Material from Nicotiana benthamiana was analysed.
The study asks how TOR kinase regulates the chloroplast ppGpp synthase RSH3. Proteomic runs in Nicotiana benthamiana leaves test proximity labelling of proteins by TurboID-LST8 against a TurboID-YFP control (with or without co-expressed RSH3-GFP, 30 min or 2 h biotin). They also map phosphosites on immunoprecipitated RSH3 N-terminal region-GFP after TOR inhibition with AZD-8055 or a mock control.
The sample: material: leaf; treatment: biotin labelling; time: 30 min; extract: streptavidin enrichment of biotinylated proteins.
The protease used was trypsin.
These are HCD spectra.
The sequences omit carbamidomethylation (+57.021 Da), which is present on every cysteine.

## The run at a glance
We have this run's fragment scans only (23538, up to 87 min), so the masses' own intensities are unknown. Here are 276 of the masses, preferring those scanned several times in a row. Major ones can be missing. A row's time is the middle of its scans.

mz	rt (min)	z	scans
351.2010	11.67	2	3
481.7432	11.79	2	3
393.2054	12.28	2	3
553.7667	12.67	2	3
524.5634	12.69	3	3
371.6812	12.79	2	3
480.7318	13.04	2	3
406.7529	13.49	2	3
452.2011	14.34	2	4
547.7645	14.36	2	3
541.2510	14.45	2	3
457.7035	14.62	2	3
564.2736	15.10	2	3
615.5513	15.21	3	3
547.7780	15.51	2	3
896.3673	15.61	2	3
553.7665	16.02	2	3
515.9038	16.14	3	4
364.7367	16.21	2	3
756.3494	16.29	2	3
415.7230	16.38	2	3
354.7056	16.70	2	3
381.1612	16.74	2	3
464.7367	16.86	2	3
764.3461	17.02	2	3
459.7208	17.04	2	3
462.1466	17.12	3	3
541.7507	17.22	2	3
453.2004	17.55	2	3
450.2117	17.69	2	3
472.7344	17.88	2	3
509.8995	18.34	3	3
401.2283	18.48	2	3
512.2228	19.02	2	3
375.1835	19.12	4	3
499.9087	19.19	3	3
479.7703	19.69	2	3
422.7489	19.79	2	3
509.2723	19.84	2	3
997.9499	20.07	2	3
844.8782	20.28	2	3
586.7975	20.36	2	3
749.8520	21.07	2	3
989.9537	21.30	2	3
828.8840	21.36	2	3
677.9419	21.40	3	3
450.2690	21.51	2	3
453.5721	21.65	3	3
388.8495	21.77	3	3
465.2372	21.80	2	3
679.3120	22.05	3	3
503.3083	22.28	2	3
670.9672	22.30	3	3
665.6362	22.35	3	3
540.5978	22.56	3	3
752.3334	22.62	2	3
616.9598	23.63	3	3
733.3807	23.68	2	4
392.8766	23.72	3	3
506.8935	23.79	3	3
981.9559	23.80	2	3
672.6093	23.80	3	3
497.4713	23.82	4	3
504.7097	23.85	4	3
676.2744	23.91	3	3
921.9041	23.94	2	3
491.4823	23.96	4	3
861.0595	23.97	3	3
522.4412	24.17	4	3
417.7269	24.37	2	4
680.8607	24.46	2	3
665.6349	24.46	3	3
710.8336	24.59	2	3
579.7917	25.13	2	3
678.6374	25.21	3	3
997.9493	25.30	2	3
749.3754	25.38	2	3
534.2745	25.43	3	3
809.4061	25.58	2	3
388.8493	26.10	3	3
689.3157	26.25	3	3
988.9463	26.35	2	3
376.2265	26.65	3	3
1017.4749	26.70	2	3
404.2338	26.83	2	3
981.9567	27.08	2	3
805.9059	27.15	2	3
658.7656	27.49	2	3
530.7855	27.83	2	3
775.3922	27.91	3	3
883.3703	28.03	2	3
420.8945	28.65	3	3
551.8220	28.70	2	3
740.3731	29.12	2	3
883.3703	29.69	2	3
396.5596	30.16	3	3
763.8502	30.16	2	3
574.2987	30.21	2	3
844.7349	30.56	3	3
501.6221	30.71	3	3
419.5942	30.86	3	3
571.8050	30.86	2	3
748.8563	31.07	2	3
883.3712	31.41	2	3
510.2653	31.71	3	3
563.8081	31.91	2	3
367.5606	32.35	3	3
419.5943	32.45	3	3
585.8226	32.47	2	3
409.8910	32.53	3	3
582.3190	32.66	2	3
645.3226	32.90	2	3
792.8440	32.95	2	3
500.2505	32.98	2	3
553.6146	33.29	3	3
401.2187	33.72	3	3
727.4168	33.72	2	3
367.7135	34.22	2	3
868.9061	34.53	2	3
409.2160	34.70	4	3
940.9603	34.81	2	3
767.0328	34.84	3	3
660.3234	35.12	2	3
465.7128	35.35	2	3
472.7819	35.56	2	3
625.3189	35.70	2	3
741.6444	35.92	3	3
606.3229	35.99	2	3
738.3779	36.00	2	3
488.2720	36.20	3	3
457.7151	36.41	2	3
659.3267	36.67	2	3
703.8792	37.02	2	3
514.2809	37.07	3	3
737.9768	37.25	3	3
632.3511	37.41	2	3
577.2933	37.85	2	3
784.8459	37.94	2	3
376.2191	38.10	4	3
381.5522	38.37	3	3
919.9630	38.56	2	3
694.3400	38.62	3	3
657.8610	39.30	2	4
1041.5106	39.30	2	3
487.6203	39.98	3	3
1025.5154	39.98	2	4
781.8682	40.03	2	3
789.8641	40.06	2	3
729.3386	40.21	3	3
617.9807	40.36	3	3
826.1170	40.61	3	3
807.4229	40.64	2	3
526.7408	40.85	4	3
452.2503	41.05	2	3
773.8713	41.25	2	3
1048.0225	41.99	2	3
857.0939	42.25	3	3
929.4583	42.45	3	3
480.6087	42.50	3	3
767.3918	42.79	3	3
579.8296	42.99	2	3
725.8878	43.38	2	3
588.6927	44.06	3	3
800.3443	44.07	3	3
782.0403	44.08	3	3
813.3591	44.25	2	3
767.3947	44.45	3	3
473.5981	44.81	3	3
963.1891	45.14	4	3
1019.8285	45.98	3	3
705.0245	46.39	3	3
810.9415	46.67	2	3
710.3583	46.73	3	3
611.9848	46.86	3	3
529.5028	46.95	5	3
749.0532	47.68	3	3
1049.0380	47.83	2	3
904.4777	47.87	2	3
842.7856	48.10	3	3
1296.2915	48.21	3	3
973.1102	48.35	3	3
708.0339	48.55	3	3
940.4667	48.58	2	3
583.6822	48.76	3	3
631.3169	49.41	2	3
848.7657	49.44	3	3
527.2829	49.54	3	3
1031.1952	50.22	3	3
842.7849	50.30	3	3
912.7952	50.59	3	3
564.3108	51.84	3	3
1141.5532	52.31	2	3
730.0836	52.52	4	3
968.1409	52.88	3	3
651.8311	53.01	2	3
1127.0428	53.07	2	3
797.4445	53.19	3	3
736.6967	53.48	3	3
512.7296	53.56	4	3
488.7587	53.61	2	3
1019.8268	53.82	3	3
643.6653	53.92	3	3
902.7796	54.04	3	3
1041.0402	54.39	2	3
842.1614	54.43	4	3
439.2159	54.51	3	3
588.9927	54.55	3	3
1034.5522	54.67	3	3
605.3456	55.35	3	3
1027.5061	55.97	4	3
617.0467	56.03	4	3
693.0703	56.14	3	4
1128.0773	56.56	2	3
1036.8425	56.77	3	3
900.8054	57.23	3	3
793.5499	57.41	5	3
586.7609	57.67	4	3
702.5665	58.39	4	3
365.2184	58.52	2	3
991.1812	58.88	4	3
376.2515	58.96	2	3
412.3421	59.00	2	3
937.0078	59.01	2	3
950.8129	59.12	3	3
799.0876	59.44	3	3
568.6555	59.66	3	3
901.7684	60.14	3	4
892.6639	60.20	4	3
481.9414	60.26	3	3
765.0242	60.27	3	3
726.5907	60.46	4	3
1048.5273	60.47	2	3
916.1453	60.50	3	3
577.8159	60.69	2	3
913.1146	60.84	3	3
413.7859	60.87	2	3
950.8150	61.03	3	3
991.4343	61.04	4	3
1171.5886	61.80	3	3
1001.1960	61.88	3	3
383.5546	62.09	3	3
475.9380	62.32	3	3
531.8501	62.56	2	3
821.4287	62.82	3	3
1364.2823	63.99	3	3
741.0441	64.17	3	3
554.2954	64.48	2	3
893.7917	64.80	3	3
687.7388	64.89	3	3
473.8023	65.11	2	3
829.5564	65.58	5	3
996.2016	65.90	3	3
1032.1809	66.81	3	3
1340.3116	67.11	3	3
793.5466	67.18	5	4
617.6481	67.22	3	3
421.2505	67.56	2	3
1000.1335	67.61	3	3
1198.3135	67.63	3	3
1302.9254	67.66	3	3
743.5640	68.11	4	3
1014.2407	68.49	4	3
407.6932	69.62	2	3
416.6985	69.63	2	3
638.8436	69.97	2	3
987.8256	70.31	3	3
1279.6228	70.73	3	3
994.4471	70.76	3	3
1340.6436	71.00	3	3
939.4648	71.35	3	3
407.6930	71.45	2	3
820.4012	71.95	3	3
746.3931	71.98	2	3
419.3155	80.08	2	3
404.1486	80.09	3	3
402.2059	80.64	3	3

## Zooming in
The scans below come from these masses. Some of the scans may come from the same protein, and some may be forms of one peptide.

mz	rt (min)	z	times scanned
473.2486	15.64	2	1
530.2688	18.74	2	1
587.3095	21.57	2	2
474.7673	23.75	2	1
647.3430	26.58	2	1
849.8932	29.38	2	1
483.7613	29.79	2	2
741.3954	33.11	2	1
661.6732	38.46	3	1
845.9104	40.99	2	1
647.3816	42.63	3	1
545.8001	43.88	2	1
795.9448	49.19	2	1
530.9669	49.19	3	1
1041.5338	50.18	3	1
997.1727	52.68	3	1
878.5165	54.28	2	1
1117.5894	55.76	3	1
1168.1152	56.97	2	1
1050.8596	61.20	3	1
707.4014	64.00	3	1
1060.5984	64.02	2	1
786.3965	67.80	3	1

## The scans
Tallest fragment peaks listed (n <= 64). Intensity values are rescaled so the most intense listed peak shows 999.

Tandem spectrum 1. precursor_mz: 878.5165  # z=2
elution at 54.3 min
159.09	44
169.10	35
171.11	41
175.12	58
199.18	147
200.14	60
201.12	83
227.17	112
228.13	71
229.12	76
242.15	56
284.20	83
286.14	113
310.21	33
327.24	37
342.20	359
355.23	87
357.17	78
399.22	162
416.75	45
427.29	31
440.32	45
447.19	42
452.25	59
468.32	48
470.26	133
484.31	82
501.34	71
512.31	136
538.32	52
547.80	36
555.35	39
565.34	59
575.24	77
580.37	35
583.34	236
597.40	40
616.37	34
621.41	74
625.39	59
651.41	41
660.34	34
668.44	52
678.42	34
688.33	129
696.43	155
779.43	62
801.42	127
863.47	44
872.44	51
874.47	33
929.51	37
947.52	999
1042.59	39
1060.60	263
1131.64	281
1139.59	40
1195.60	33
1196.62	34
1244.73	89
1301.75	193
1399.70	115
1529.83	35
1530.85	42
Best hit: LLDLGLAIPAYDQLLK
Est. probability: 99%
Ion assignments: {"501.34": "y4", "616.37": "y5 +D", "779.43": "y6 +Y", "947.52": "y8 +PA", "1060.60": "y9 +I", "1131.64": "y10 +A", "1244.73": "y11 +L", "1301.75": "y12 +G", "1529.83": "y14 +DL", "227.17": "b2 +LL", "342.20": "b3 +D", "512.31": "b5 +LG", "625.39": "b6 +L", "696.43": "b7 +A", "484.31": "y4-NH3", "929.51": "y8-H2O", "1042.59": "y9-H2O", "678.42": "b7-H2O", "199.18": "a2", "597.40": "a6", "668.44": "a7", "169.10": "internal PA", "171.11": "internal LG", "201.12": "internal LD-CO", "229.12": "internal LD", "242.15": "internal QL", "284.20": "internal LGL", "286.14": "internal DLG", "355.23": "internal QLL", "357.17": "internal DQL", "399.22": "internal LDLG", "447.19": "internal PAYD", "470.26": "internal DQLL", "575.24": "internal PAYDQ", "688.33": "internal PAYDQL", "1530.85": "y14 M+1"}

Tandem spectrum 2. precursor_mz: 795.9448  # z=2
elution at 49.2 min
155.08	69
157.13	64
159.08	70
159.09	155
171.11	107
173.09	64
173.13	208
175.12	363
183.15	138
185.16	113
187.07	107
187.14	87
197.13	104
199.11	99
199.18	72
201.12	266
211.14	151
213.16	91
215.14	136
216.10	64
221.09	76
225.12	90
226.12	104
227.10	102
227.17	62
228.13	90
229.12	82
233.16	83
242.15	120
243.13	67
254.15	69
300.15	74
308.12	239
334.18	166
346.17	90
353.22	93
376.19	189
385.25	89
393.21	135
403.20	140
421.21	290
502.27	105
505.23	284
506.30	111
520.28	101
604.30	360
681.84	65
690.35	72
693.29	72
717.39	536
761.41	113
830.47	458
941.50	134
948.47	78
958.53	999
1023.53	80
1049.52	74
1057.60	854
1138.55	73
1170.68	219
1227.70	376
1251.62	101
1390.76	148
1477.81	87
Best hit: ISYGLVQLLVESNR
Est. probability: 99%
Ion assignments: {"175.12": "y1 +R", "376.19": "y3 +SN", "505.23": "y4 +E", "604.30": "y5 +V", "717.39": "y6 +L", "830.47": "y7 +L", "958.53": "y8 +Q", "1057.60": "y9 +V", "1170.68": "y10 +L", "1227.70": "y11 +G", "1390.76": "y12 +Y", "1477.81": "y13 +S", "201.12": "b2 +IS", "421.21": "b4 +YG", "761.41": "b7 +LVQ", "941.50": "y8-NH3", "346.17": "b3-H2O", "403.20": "b4-H2O", "173.13": "a2", "393.21": "a4", "171.11": "internal GL", "185.16": "internal LV-CO", "199.18": "internal LL-CO", "213.16": "internal LV", "221.09": "internal YG", "227.17": "internal LL", "228.13": "internal VQ", "229.12": "internal VE", "242.15": "internal QL", "308.12": "internal SYG", "334.18": "internal YGL"}

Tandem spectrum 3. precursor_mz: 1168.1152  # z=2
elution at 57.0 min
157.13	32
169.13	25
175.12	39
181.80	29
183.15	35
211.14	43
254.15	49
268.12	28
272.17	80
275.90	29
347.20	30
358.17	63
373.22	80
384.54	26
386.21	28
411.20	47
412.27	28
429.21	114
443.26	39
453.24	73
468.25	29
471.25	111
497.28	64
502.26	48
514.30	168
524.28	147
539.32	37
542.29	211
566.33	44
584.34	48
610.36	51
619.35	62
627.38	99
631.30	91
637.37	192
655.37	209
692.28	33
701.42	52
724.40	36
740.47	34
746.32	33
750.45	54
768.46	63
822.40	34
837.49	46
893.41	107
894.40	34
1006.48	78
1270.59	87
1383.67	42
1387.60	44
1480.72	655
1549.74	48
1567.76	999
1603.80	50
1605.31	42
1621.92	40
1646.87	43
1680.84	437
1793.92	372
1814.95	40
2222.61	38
Best hit: AIGGSGVLISPLTYIFDEETPR
Est. probability: 99%
Ion assignments: {"175.12": "y1 +R", "272.17": "y2 +P", "373.22": "y3 +T", "502.26": "y4 +E", "631.30": "y5 +E", "746.32": "y6 +D", "893.41": "y7 +F", "1006.48": "y8 +I", "1270.59": "y10 +TY", "1383.67": "y11 +L", "1480.72": "y12 +P", "1567.76": "y13 +S", "1680.84": "y14 +I", "1793.92": "y15 +L", "386.21": "b5", "542.29": "b7 +GV", "655.37": "b8 +L", "768.46": "b9 +I", "1549.74": "y13-H2O", "524.28": "b7-H2O", "637.37": "b8-H2O", "750.45": "b9-H2O", "837.49": "b10-H2O", "157.13": "a2", "514.30": "a7", "627.38": "a8", "183.15": "internal PL-CO", "211.14": "internal PL"}

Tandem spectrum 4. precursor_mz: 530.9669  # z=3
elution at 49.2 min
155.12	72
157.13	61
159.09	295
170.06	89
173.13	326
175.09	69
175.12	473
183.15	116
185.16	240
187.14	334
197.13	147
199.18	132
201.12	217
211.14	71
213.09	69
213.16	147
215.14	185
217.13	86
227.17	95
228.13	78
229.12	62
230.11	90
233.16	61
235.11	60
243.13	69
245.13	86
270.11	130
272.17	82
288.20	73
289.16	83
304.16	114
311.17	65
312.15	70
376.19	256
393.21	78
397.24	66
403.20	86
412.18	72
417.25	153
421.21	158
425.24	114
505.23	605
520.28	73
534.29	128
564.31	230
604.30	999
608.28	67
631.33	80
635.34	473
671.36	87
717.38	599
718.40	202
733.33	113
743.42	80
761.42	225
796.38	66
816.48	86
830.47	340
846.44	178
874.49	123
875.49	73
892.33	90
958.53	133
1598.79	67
The same neutral mass as scan 2, at another charge and at about the same time. Recurring here: that scan's b7, y1, y3, y4, y5, y6, y7 and y8.
Best hit: ISYGLVQLLVESNR
Est. probability: 99%
Ion assignments: {"175.12": "y1 +R", "289.16": "y2 +N", "376.19": "y3 +S", "505.23": "y4 +E", "604.30": "y5 +V", "717.38": "y6 +L", "830.47": "y7 +L", "958.53": "y8 +Q", "201.12": "b2 +IS", "421.21": "b4 +YG", "534.29": "b5 +L", "761.42": "b7 +VQ", "874.49": "b8 +L", "403.20": "b4-H2O", "173.13": "a2", "393.21": "a4", "185.16": "internal LV-CO", "199.18": "internal LL-CO", "213.16": "internal LV", "227.17": "internal LL", "228.13": "internal VQ", "229.12": "internal VE"}

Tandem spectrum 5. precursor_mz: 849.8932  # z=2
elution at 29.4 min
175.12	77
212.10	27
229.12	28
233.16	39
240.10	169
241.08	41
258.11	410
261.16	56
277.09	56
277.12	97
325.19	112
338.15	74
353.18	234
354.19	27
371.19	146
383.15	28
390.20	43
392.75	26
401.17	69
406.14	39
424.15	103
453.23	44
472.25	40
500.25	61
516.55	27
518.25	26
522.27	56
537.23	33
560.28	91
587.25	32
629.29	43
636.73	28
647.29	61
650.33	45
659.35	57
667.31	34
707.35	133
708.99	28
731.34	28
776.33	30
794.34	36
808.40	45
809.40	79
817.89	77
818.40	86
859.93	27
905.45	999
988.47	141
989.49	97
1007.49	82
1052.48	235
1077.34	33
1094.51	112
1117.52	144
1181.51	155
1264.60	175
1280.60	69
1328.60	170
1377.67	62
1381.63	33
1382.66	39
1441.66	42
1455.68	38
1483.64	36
Best hit: EQIFEM(+15.99)PTGGAAIM(+31.99)R
Est. probability: 90%
Ion assignments: {"175.12": "y1 +R", "338.15": "y2 +M(+31.99)", "522.27": "y4 +AI", "650.33": "y6 +GA", "707.35": "y7 +G", "808.40": "y8 +T", "905.45": "y9 +P", "453.23": "y9++", "1052.48": "y10 +M(+15.99)", "1181.51": "y11 +E", "1328.60": "y12 +F", "1441.66": "y13 +I", "258.11": "b2 +EQ", "371.19": "b3 +I", "518.25": "b4 +F", "794.34": "b6 +EM(+15.99)", "1117.52": "y11-CH4SO", "1264.60": "y12-CH4SO", "1377.67": "y13-CH4SO", "240.10": "b2-H2O", "241.08": "b2-NH3", "353.18": "b3-H2O", "500.25": "b4-H2O", "629.29": "b5-H2O", "776.33": "b6-H2O", "817.89": "precursor-CH4SO++", "233.16": "internal IF-CO", "261.16": "internal IF", "277.09": "internal EM(+15.99)", "277.12": "internal FE", "390.20": "internal IFE", "406.14": "internal FEM(+15.99)-H2O", "424.15": "internal FEM(+15.99)", "537.23": "internal IFEM(+15.99)", "818.40": "precursor-CH4SO++ M+1"}

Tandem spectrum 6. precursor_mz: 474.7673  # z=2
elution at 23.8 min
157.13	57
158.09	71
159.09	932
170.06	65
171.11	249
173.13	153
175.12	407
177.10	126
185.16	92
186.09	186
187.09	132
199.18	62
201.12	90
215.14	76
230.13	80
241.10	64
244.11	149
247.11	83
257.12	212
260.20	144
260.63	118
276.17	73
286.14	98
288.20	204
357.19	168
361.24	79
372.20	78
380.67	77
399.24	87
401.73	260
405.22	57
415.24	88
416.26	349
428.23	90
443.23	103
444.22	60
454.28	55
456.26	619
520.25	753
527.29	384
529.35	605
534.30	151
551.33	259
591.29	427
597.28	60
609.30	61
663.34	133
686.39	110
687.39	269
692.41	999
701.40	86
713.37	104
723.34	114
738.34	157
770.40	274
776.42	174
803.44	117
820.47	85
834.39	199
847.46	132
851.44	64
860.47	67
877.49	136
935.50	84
Best hit: AGQYLQLR
Est. probability: 99%
Ion assignments: {"175.12": "y1 +R", "288.20": "y2 +L", "416.26": "y3 +Q", "529.35": "y4 +L", "692.41": "y5 +Y", "820.47": "y6 +Q", "877.49": "y7 +G", "257.12": "b3 +AGQ", "158.09": "y1-NH3", "399.24": "y3-NH3", "803.44": "y6-NH3", "860.47": "y7-NH3", "405.22": "internal QYL"}
Another precursor seems to contribute: LGWAPTM(+15.99)R/2 at m/z 474.24, with b2 171.11, b3 357.19, b4 428.23, y4 520.25, y5 591.29, y7 834.39

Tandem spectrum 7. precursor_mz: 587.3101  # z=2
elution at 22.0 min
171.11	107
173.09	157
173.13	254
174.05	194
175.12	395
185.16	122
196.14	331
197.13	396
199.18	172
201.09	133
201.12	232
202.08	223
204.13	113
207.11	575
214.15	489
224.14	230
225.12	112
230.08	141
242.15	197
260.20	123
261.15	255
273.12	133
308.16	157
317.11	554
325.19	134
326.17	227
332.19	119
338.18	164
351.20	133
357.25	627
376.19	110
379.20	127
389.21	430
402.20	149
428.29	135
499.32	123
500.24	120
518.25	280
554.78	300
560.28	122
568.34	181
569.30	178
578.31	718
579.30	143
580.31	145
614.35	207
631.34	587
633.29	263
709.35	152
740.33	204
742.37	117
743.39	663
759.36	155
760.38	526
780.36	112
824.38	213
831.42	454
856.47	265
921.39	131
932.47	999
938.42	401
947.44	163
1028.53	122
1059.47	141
Best hit: QLTAELEGAGGK
Est. probability: 99%
Ion assignments: {"204.13": "y2 +GK", "261.15": "y3 +G", "332.19": "y4 +A", "389.21": "y5 +G", "518.25": "y6 +E", "631.34": "y7 +L", "760.38": "y8 +E", "831.42": "y9 +A", "932.47": "y10 +T", "242.15": "b2 +QL", "500.24": "y6-H2O", "742.37": "y8-H2O", "1028.53": "y11-NH3", "224.14": "b2-H2O", "225.12": "b2-NH3", "325.19": "b3-H2O", "326.17": "b3-NH3", "214.15": "a2", "578.31": "precursor-H2O++"}

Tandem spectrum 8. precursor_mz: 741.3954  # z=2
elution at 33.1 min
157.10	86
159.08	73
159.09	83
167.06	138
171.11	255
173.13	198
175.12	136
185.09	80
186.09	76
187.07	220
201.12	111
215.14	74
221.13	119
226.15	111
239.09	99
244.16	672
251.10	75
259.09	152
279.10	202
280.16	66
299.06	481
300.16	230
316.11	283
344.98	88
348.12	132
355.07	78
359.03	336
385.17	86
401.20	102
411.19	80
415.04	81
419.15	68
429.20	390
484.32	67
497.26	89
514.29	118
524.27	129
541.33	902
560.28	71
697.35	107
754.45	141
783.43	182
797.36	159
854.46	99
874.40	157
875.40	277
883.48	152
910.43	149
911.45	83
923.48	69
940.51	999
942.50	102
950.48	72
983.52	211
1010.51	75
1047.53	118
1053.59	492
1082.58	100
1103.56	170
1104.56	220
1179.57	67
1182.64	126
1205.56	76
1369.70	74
Best hit: LADELGENVPSLPK
Est. probability: 75%
Ion assignments: {"244.16": "y2 +PK", "541.33": "y5 +PSL", "754.45": "y7 +NV", "883.48": "y8 +E", "940.51": "y9 +G", "1053.59": "y10 +L", "1182.64": "y11 +E", "300.16": "b3 +LAD", "429.20": "b4 +E", "226.15": "y2-H2O", "923.48": "y9-NH3", "411.19": "b4-H2O", "524.27": "b5-H2O", "401.20": "a4", "316.11": "internal ADE"}

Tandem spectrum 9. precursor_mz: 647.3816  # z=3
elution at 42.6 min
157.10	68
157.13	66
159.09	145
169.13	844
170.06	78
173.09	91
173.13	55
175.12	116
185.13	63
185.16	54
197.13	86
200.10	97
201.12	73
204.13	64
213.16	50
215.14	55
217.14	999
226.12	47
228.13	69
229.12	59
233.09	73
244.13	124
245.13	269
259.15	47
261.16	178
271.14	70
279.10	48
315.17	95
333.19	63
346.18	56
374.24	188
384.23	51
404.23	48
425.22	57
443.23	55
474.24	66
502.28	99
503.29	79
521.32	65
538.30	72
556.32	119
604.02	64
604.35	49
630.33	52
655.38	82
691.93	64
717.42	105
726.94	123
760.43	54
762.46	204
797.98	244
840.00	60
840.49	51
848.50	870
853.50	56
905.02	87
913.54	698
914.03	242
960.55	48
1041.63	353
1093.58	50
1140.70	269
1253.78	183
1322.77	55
Best hit: IMTAAAQLVKPVTLELGGK
Est. probability: 99%
Ion assignments: {"204.13": "y2 +GK", "261.16": "y3 +G", "374.24": "y4 +L", "503.29": "y5 +E", "717.42": "y7 +TL", "913.54": "y9 +PV", "1041.63": "y10 +K", "521.32": "y10++", "1140.70": "y11 +V", "1253.78": "y12 +L", "726.94": "y14++ +AQ", "762.46": "y15++ +A", "797.98": "y16++ +A", "848.50": "y17++ +T", "914.03": "y18++ +M", "245.13": "b2 +IM", "346.18": "b3 +T", "840.49": "b16++", "244.13": "y3-NH3", "840.00": "y17-NH3++", "905.02": "y18-H2O++", "217.14": "a2", "169.13": "internal PV-CO", "173.09": "internal TA", "173.13": "internal VT-CO", "185.16": "internal LV-CO", "197.13": "internal PV", "200.10": "internal AQ", "201.12": "internal VT", "213.16": "internal LV", "215.14": "internal TL", "228.13": "internal LGG", "233.09": "internal MT", "271.14": "internal AAQ", "315.17": "internal TAAA", "384.23": "internal AAQL"}

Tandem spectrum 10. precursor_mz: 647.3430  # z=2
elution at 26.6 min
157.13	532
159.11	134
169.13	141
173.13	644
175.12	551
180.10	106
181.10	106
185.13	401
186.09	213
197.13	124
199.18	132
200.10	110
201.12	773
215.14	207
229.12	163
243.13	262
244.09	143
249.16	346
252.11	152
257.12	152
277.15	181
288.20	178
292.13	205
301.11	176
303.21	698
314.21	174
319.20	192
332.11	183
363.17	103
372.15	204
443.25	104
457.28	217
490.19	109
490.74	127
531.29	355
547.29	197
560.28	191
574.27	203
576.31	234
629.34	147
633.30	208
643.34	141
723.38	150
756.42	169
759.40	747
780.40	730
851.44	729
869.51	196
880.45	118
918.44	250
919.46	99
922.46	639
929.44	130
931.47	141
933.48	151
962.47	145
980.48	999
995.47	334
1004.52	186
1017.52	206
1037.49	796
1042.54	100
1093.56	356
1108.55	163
Best hit: SLIEAGFSADKR
Est. probability: 99%
Ion assignments: {"175.12": "y1 +R", "303.21": "y2 +K", "576.31": "y5 +SAD", "723.38": "y6 +F", "780.40": "y7 +G", "851.44": "y8 +A", "980.48": "y9 +E", "490.74": "y9++", "1093.56": "y10 +I", "547.29": "y10++", "201.12": "b2 +SL", "314.21": "b3 +I", "443.25": "b4 +E", "962.47": "y9-H2O", "173.13": "a2", "292.13": "internal GFS", "363.17": "internal AGFS"}
Another precursor seems to contribute: AGQDYLDNELR/2 at m/z 647.31, with b3 257.12, y2 288.20, b4 372.15, y4 531.29, y6 759.40, y7 922.46, y8 1037.49

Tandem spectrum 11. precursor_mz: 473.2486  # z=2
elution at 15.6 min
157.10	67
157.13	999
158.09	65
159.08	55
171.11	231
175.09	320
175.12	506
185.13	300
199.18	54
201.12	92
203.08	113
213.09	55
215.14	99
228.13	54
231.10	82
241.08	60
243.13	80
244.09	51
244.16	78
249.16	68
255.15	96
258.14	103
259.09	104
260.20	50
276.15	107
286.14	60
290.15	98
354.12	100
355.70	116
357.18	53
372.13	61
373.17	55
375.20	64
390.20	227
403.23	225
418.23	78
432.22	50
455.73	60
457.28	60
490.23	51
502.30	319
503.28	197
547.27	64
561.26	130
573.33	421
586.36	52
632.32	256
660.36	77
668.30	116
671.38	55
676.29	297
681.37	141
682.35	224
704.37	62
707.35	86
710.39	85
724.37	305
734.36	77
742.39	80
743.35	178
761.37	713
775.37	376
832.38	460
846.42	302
Best hit: VADLEAAEK
Est. probability: 90%
Ion assignments: {"276.15": "y2 +EK", "418.23": "y4 +AA", "547.27": "y5 +E", "660.36": "y6 +L", "775.37": "y7 +D", "846.42": "y8 +A", "171.11": "b2 +VA", "286.14": "b3 +D", "258.14": "a3"}
Another precursor seems to contribute: ALEEINEK/2 at m/z 473.25, with b2 185.13, y3 390.20, y4 503.28, y5 632.32, y6 761.37

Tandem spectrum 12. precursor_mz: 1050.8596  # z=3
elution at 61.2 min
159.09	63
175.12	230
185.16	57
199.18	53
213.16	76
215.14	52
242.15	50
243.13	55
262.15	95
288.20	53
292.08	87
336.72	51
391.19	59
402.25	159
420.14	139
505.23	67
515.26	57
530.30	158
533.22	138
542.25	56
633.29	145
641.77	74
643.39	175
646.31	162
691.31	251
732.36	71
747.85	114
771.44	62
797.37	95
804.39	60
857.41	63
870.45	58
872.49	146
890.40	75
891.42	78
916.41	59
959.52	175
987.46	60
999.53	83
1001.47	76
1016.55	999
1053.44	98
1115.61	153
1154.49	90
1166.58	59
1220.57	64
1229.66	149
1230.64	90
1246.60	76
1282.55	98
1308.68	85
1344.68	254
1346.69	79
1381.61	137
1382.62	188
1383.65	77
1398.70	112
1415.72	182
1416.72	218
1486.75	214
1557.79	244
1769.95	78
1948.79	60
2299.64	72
Best hit: MCQLLDEYTQVLVAAADNVGSTQLQNIR
Est. probability: 99%
Ion assignments: {"175.12": "y1 +R", "288.20": "y2 +I", "402.25": "y3 +N", "530.30": "y4 +Q", "643.39": "y5 +L", "771.44": "y6 +Q", "872.49": "y7 +T", "959.52": "y8 +S", "1016.55": "y9 +G", "1115.61": "y10 +V", "1229.66": "y11 +N", "1344.68": "y12 +D", "1415.72": "y13 +A", "1486.75": "y14 +A", "1557.79": "y15 +A", "1769.95": "y17 +LV", "292.08": "b2 +MC", "420.14": "b3 +Q", "533.22": "b4 +L", "646.31": "b5 +L", "1053.44": "b8 +DEY", "1154.49": "b9 +T", "1282.55": "b10 +Q", "1381.61": "b11 +V", "999.53": "y9-NH3", "1398.70": "y13-NH3", "185.16": "internal VL-CO", "213.16": "internal VL", "242.15": "internal QL", "515.26": "internal CQLL", "1382.62": "b11 M+1", "1416.72": "y13 M+1"}

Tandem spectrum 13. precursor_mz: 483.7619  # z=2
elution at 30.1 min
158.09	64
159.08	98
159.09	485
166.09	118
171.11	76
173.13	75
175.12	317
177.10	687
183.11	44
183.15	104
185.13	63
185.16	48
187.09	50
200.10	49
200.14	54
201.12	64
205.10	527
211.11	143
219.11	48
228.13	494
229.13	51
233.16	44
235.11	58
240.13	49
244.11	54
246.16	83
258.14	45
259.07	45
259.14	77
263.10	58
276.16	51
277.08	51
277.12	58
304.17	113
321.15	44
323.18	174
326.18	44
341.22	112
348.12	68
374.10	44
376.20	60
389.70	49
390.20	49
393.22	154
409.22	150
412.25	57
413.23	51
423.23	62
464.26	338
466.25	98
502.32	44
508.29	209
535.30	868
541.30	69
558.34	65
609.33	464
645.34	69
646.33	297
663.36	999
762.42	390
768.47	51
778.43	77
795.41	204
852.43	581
Best hit: GFVQAAFAR
Est. probability: 99%
Ion assignments: {"175.12": "y1 +R", "246.16": "y2 +A", "393.22": "y3 +F", "464.26": "y4 +A", "535.30": "y5 +A", "663.36": "y6 +Q", "762.42": "y7 +V", "205.10": "b2 +GF", "304.17": "b3 +V", "158.09": "y1-NH3", "229.13": "y2-NH3", "376.20": "y3-NH3", "646.33": "y6-NH3", "187.09": "b2-H2O", "177.10": "a2", "200.10": "internal QA", "200.14": "internal VQ-CO", "219.11": "internal AF", "228.13": "internal VQ"}

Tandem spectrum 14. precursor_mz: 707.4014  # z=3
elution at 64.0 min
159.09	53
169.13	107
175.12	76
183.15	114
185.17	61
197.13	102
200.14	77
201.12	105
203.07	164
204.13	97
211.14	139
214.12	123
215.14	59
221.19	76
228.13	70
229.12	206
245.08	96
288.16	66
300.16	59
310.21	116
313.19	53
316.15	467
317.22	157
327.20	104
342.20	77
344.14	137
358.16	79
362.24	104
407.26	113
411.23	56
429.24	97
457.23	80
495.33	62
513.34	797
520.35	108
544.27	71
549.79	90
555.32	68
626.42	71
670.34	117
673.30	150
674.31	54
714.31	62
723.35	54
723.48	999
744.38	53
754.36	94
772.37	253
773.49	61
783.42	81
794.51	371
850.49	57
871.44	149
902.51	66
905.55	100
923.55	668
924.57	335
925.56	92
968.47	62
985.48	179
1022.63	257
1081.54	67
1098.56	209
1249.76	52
Best hit: SDLLDEVVNLVEAPLPVLGK
Est. probability: 99%
Ion assignments: {"204.13": "y2 +GK", "317.22": "y3 +L", "513.34": "y5 +PV", "626.42": "y6 +L", "723.48": "y7 +P", "362.24": "y7++", "794.51": "y8 +A", "923.55": "y9 +E", "1022.63": "y10 +V", "1249.76": "y12 +NL", "203.07": "b2 +SD", "316.15": "b3 +L", "429.24": "b4 +L", "544.27": "b5 +D", "673.30": "b6 +E", "772.37": "b7 +V", "871.44": "b8 +V", "985.48": "b9 +N", "1098.56": "b10 +L", "905.55": "y9-H2O", "411.23": "b4-H2O", "754.36": "b7-H2O", "968.47": "b9-NH3", "1081.54": "b10-NH3", "288.16": "a3", "744.38": "a7", "169.13": "internal PV-CO", "183.15": "internal PL-CO", "197.13": "internal PV", "200.14": "internal NL-CO", "201.12": "internal DL-CO", "211.14": "internal PL", "214.12": "internal VN", "228.13": "internal NL", "229.12": "internal DL", "245.08": "internal DE", "300.16": "internal VEA", "310.21": "internal LPV", "313.19": "internal VVN", "327.20": "internal VNL", "342.20": "internal DLL", "344.14": "internal DEV", "358.16": "internal LDE", "407.26": "internal PLPV", "457.23": "internal DLLD", "520.35": "internal PLPVL"}

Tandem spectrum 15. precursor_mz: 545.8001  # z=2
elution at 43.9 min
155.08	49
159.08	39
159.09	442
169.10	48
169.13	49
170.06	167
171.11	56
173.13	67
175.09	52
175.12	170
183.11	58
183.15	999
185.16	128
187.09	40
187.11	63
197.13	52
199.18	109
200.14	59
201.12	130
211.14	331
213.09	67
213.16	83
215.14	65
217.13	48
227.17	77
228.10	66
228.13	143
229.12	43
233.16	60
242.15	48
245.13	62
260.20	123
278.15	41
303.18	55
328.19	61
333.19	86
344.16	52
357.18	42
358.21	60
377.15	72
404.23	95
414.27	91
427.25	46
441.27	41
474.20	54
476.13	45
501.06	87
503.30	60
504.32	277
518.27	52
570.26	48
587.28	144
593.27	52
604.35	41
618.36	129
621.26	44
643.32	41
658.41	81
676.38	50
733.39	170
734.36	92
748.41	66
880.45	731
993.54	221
Best hit: PIFDNPFLK
Est. probability: 99%
Ion assignments: {"260.20": "y2 +LK", "504.32": "y4 +PF", "618.36": "y5 +N", "733.39": "y6 +D", "880.45": "y7 +F", "993.54": "y8 +I", "211.14": "b2 +PI", "358.21": "b3 +F", "587.28": "b5 +DN", "570.26": "b5-NH3", "183.15": "a2", "217.13": "internal PF-CO", "245.13": "internal PF", "377.15": "internal FDN", "474.20": "internal FDNP"}

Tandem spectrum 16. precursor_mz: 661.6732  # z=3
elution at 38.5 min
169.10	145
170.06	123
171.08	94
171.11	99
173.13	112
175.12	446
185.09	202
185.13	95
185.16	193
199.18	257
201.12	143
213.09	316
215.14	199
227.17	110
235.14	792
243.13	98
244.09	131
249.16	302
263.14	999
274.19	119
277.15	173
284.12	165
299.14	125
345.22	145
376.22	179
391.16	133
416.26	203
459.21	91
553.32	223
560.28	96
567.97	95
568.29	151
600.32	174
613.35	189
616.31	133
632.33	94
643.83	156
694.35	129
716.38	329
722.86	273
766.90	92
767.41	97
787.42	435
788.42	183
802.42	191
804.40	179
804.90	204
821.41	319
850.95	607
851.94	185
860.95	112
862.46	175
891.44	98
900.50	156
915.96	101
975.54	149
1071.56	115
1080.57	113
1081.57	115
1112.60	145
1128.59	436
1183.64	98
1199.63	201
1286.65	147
Best hit: VYLYGTSAGGNLAYHAGLR
Est. probability: 99%
Ion assignments: {"175.12": "y1 +R", "345.22": "y3 +GL", "416.26": "y4 +A", "553.32": "y5 +H", "716.38": "y6 +Y", "787.42": "y7 +A", "900.50": "y8 +L", "1071.56": "y10 +GN", "1128.59": "y11 +G", "1199.63": "y12 +A", "600.32": "y12++", "1286.65": "y13 +S", "643.83": "y13++", "694.35": "y14++ +T", "722.86": "y15++ +G", "804.40": "y16++ +Y", "860.95": "y17++ +L", "263.14": "b2 +VY", "376.22": "b3 +L", "851.94": "y17-H2O++", "235.14": "a2", "171.11": "internal GL", "185.13": "internal LA", "249.16": "internal YL-CO", "277.15": "internal YL", "804.90": "y16++ M+1"}

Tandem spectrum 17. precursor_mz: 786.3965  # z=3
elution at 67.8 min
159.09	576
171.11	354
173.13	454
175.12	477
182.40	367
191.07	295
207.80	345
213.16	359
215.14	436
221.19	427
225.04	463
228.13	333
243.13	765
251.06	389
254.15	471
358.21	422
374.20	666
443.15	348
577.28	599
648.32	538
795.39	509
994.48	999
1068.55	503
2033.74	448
Best hit: none found

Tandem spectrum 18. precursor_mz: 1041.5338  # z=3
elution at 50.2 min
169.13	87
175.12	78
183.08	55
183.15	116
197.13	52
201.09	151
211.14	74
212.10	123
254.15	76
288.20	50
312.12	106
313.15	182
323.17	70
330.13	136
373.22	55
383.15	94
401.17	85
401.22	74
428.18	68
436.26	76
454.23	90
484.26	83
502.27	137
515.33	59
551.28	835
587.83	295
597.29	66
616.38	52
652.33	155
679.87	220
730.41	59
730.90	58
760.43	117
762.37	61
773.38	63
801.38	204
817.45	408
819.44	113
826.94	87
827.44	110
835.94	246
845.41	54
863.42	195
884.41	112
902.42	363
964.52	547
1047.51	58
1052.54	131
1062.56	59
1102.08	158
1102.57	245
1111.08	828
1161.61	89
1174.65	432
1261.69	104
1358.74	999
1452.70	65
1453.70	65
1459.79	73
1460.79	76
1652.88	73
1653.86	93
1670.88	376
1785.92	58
Best hit: EAEAPVGFTPPQLDPNTPSPIFGGSTGGLLR
Est. probability: 99%
Ion assignments: {"175.12": "y1 +R", "288.20": "y2 +L", "515.33": "y5 +GGL", "616.38": "y6 +T", "760.43": "y8 +GS", "817.45": "y9 +G", "964.52": "y10 +F", "1174.65": "y12 +PI", "587.83": "y12++", "1261.69": "y13 +S", "1358.74": "y14 +P", "679.87": "y14++", "1459.79": "y15 +T", "1670.88": "y17 +PN", "835.94": "y17++", "1785.92": "y18 +D", "1062.56": "y21++ +PQL", "1111.08": "y22++ +P", "1161.61": "y23++ +T", "201.09": "b2 +EA", "330.13": "b3 +E", "401.17": "b4 +A", "597.29": "b6 +PV", "801.38": "b8 +GF", "902.42": "b9 +T", "1452.70": "b14", "1652.88": "y17-H2O", "1653.86": "y17-NH3", "826.94": "y17-H2O++", "827.44": "y17-NH3++", "1102.08": "y22-H2O++", "1102.57": "y22-NH3++", "183.08": "b2-H2O", "312.12": "b3-H2O", "383.15": "b4-H2O", "884.41": "b9-H2O", "773.38": "a8", "169.13": "internal PV-CO", "183.15": "internal PI-CO", "197.13": "internal PV", "211.14": "internal PI", "212.10": "internal PN", "254.15": "internal PVG", "313.15": "internal PNT", "323.17": "internal PPQ", "401.22": "internal PVGF", "428.18": "internal DPNT", "436.26": "internal PPQL", "454.23": "internal PQLD", "502.27": "internal PVGFT", "551.28": "internal PPQLD", "1453.70": "b14 M+1", "1460.79": "y15 M+1"}

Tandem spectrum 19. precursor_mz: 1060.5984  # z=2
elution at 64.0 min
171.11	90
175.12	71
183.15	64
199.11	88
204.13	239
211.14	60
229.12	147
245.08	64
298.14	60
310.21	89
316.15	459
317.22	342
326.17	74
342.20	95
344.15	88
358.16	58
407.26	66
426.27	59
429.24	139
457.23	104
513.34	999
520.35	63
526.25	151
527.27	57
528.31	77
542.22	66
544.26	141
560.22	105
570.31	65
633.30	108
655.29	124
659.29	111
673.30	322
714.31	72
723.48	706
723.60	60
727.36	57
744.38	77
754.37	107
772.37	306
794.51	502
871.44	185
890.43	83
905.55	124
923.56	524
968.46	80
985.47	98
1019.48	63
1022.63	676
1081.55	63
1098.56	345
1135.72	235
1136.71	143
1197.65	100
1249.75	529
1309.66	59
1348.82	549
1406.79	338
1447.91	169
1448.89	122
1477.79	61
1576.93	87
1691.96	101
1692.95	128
The same neutral mass as scan 14, at another charge and at about the same time. Shared peaks include scan 14's y2, y3, y5, y7, y8, y9, y10 and y12.
Best hit: SDLLDEVVNLVEAPLPVLGK
Est. probability: 99%
Ion assignments: {"204.13": "y2 +GK", "317.22": "y3 +L", "513.34": "y5 +PV", "723.48": "y7 +PL", "794.51": "y8 +A", "923.56": "y9 +E", "1022.63": "y10 +V", "1135.72": "y11 +L", "1249.75": "y12 +N", "1348.82": "y13 +V", "1576.93": "y15 +EV", "1691.96": "y16 +D", "316.15": "b3 +SDL", "429.24": "b4 +L", "544.26": "b5 +D", "673.30": "b6 +E", "772.37": "b7 +V", "871.44": "b8 +V", "985.47": "b9 +N", "1098.56": "b10 +L", "1197.65": "b11 +V", "905.55": "y9-H2O", "298.14": "b3-H2O", "526.25": "b5-H2O", "655.29": "b6-H2O", "754.37": "b7-H2O", "968.46": "b9-NH3", "1081.55": "b10-NH3", "1309.66": "b12-NH3", "744.38": "a7", "171.11": "internal LG", "183.15": "internal PL-CO", "211.14": "internal PL", "229.12": "internal DL", "245.08": "internal DE", "310.21": "internal LPV", "342.20": "internal DLL", "344.15": "internal DEV", "358.16": "internal LDE", "407.26": "internal PLPV", "426.27": "internal VVNL", "457.23": "internal DLLD", "520.35": "internal PLPVL"}

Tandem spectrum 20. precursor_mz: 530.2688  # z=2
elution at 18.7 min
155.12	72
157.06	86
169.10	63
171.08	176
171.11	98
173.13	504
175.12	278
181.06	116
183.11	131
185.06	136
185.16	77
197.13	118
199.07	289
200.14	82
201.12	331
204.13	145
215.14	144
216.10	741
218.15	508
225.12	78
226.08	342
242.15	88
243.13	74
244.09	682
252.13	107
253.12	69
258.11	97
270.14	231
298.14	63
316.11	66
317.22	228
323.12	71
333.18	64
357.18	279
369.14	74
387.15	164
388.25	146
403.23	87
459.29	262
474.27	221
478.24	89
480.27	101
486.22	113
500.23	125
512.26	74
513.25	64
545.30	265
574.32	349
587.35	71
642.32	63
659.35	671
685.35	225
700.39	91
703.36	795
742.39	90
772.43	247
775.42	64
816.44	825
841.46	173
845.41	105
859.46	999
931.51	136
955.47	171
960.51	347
Best hit: NELEDAAVAK
Est. probability: 99%
Ion assignments: {"218.15": "y2 +AK", "317.22": "y3 +V", "388.25": "y4 +A", "459.29": "y5 +A", "574.32": "y6 +D", "703.36": "y7 +E", "816.44": "y8 +L", "244.09": "b2 +NE", "357.18": "b3 +L", "486.22": "b4 +E", "200.14": "y2-H2O", "201.12": "y2-NH3", "685.35": "y7-H2O", "226.08": "b2-H2O", "216.10": "a2", "171.11": "internal AV", "215.14": "internal EL-CO", "225.12": "internal EL-H2O", "242.15": "internal AAV", "243.13": "internal EL", "258.11": "internal DAA", "316.11": "internal EDA", "387.15": "internal EDAA"}

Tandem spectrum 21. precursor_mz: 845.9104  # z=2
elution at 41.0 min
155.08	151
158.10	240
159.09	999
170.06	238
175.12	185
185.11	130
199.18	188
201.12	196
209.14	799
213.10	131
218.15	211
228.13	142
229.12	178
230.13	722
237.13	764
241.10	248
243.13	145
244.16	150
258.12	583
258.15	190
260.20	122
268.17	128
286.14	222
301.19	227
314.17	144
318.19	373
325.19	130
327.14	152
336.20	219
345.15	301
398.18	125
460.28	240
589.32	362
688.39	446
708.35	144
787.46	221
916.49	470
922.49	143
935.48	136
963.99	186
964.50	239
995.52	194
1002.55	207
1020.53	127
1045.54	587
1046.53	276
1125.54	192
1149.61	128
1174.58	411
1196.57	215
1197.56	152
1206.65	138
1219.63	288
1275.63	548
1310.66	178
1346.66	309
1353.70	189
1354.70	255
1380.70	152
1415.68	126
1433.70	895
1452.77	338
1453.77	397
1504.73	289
Best hit: WASATEEEVVEELAK
Est. probability: 99%
Ion assignments: {"218.15": "y2 +AK", "460.28": "y4 +EL", "589.32": "y5 +E", "688.39": "y6 +V", "787.46": "y7 +V", "916.49": "y8 +E", "1045.54": "y9 +E", "1174.58": "y10 +E", "1275.63": "y11 +T", "1346.66": "y12 +A", "1433.70": "y13 +S", "1504.73": "y14 +A", "258.12": "b2 +WA", "345.15": "b3 +S", "201.12": "y2-NH3", "1415.68": "y13-H2O", "708.35": "y13-H2O++", "327.14": "b3-H2O", "398.18": "b4-H2O", "230.13": "a2", "229.12": "internal EV", "243.13": "internal EL", "314.17": "internal ELA", "159.09": "imm. W"}

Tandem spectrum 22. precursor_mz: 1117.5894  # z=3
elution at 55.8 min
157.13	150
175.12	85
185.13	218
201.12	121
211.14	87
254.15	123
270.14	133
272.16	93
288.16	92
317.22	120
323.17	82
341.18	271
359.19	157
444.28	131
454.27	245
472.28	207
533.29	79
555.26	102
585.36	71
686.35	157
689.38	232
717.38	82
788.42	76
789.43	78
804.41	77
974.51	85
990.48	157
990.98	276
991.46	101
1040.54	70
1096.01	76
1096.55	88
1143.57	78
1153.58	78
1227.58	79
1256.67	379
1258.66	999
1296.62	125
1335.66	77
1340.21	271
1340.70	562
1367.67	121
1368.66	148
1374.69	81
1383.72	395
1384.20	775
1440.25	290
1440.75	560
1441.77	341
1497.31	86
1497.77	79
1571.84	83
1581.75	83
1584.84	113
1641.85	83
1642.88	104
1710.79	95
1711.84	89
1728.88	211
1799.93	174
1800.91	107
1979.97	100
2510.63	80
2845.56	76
Best hit: ALSSLLSYPLYETLASAEGKPILEDGVSEVAK
Est. probability: 99%
Ion assignments: {"317.22": "y3 +VAK", "533.29": "y5 +SE", "689.38": "y7 +GV", "804.41": "y8 +D", "1256.67": "y12", "1441.77": "y14 +GK", "1641.85": "y16 +AE", "1728.88": "y17 +S", "1799.93": "y18 +A", "1153.58": "y22++", "1258.66": "y24++ +PL", "1340.21": "y25++ +Y", "1383.72": "y26++ +S", "1440.25": "y27++ +L", "185.13": "b2 +AL", "272.16": "b3 +S", "359.19": "b4 +S", "472.28": "b5 +L", "585.36": "b6 +L", "201.12": "y2-NH3", "1711.84": "y17-NH3", "1374.69": "y26-H2O++", "254.15": "b3-H2O", "341.18": "b4-H2O", "454.27": "b5-H2O", "157.13": "a2", "444.28": "a5", "211.14": "internal PL", "270.14": "internal LSS-H2O", "288.16": "internal LSS", "717.38": "internal PLYETL", "1440.75": "y27++ M+1"}

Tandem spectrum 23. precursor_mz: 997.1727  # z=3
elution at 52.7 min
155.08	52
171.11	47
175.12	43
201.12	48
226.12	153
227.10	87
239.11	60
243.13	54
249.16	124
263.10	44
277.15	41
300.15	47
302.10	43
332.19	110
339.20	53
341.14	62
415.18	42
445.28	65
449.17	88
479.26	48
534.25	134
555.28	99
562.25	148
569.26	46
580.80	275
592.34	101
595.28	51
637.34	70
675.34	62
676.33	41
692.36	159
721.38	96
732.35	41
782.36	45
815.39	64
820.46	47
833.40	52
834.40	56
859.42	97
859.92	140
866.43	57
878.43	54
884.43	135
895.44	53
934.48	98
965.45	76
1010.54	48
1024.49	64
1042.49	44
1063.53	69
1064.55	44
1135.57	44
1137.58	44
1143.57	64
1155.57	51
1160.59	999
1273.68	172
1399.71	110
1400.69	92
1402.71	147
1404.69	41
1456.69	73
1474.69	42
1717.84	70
Best hit: FDEGIIGTPQLTDSIELPENVEFLGQK
Est. probability: 99%
Ion assignments: {"332.19": "y3 +GQK", "445.28": "y4 +L", "592.34": "y5 +F", "721.38": "y6 +E", "820.46": "y7 +V", "934.48": "y8 +N", "1063.53": "y9 +E", "1160.59": "y10 +P", "580.80": "y10++", "1273.68": "y11 +L", "637.34": "y11++", "1402.71": "y12 +E", "1717.84": "y15 +DSI", "859.42": "y15++", "263.10": "b2 +FD", "449.17": "b4 +EG", "562.25": "b5 +I", "675.34": "b6 +I", "732.35": "b7 +G", "833.40": "b8 +T", "1474.69": "b14", "1143.57": "y10-NH3", "815.39": "b8-H2O", "1456.69": "b14-H2O", "534.25": "a5", "171.11": "internal GI", "201.12": "internal SI", "226.12": "internal PQ", "227.10": "internal PE", "243.13": "internal IE", "300.15": "internal EGI", "302.10": "internal DEG", "339.20": "internal PQL", "341.14": "internal PEN", "415.18": "internal DEGI", "555.28": "internal PQLTD", "569.26": "internal PENVE", "834.40": "b8 M+1", "859.92": "y15++ M+1"}

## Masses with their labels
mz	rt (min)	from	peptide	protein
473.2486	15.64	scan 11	VADLEAAEK	T-complex protein 1 subunit beta (A0A1U7VB79)
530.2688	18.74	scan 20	NELEDAAVAK	Carbonic anhydrase (A0A1U7YZ98)
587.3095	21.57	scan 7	QLTAELEGAGGK	Carbonic anhydrase (A0A1U7YZ98)
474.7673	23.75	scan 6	AGQYLQLR	Fruit protein pKIWI502 (A0A1U7WSR1)
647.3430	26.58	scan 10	SLIEAGFSADKR	Fruit protein pKIWI502 (A0A1U7WSR1)
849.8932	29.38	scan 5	EQIFEM(+15.99)PTGGAAIM(+31.99)R	psaD
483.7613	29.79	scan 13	GFVQAAFAR	Fruit protein pKIWI502 (A0A1U7WSR1)
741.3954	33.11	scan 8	LADELGENVPSLPK (uncertain)	-
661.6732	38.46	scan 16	VYLYGTSAGGNLAYHAGLR	Probable carboxylesterase 120 (A0A1U7Y4I0)
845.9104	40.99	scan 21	WASATEEEVVEELAK	Glutamate--tRNA ligase, chloroplastic/mitochondrial (Q43794)
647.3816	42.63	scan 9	IMTAAAQLVKPVTLELGGK	Betaine aldehyde dehydrogenase, chloroplastic-like (A0A1U7YLS3)
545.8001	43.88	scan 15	PIFDNPFLK	Probable carboxylesterase 120 (A0A1U7Y4I0)
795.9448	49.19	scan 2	ISYGLVQLLVESNR	Glycine--tRNA ligase, chloroplastic/mitochondrial 2 isoform X1 (A0AC58TCG2)
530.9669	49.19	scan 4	ISYGLVQLLVESNR	Glycine--tRNA ligase, chloroplastic/mitochondrial 2 isoform X1 (A0AC58TCG2)
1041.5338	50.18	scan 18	EAEAPVGFTPPQLDPNTPSPIFGGSTGGLLR	psaD
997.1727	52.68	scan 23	FDEGIIGTPQLTDSIELPENVEFLGQK	Light-induced protein, chloroplastic (A0A1U7Y8Q4)
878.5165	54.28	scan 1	LLDLGLAIPAYDQLLK	Glycine--tRNA ligase, chloroplastic/mitochondrial 2 isoform X1 (A0AC58TCG2)
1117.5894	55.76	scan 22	ALSSLLSYPLYETLASAEGKPILEDGVSEVAK	Glutamate--tRNA ligase, chloroplastic/mitochondrial (Q43794)
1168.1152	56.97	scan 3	AIGGSGVLISPLTYIFDEETPR	ATP phosphoribosyltransferase (A0A1U7YJQ9)
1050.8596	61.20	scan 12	MCQLLDEYTQVLVAAADNVGSTQLQNIR	60S acidic ribosomal protein P0 (A0A1U7XYU9)
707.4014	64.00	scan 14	SDLLDEVVNLVEAPLPVLGK	Glycine--tRNA ligase, chloroplastic/mitochondrial 2 isoform X1 (A0AC58TCG2)
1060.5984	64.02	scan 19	SDLLDEVVNLVEAPLPVLGK	Glycine--tRNA ligase, chloroplastic/mitochondrial 2 isoform X1 (A0AC58TCG2)
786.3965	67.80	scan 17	unknown	-

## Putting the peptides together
- Scans 1, 2, 4, 14 and 19: 3 peptides of Glycine--tRNA ligase, chloroplastic/mitochondrial 2 isoform X1 (LOC107830076, A0AC58TCG2, Nicotiana tabacum). These scans cover residues 292-307, 622-641 and 862-875 of its 1066 residues.
- Scans 5 and 18: 2 peptides of Photosystem I reaction center subunit II, chloroplastic (psaD, P29302, Nicotiana sylvestris). These scans cover residues 56-86 and 103-117 of its 204 residues.
- Scans 6, 10 and 13: 3 peptides of Fruit protein pKIWI502 (LOC104229399, A0A1U7WSR1, Nicotiana sylvestris). These scans cover residues 105-112, 199-210 and 257-265 of its 307 residues.
- Scans 7 and 20: 2 peptides of Carbonic anhydrase (LOC104249330, A0A1U7YZ98, Nicotiana sylvestris). These scans cover residues 34-43 and 46-57 of its 269 residues.
- Scans 15 and 16: 2 peptides of Probable carboxylesterase 120 (LOC104245148, A0A1U7Y4I0, Nicotiana sylvestris). These scans cover residues 9-17 and 158-176 of its 325 residues.
- Scans 21 and 22: 2 peptides of Glutamate--tRNA ligase, chloroplastic/mitochondrial (Q43794, Nicotiana tabacum). These scans cover residues 186-200 and 428-459 of its 569 residues.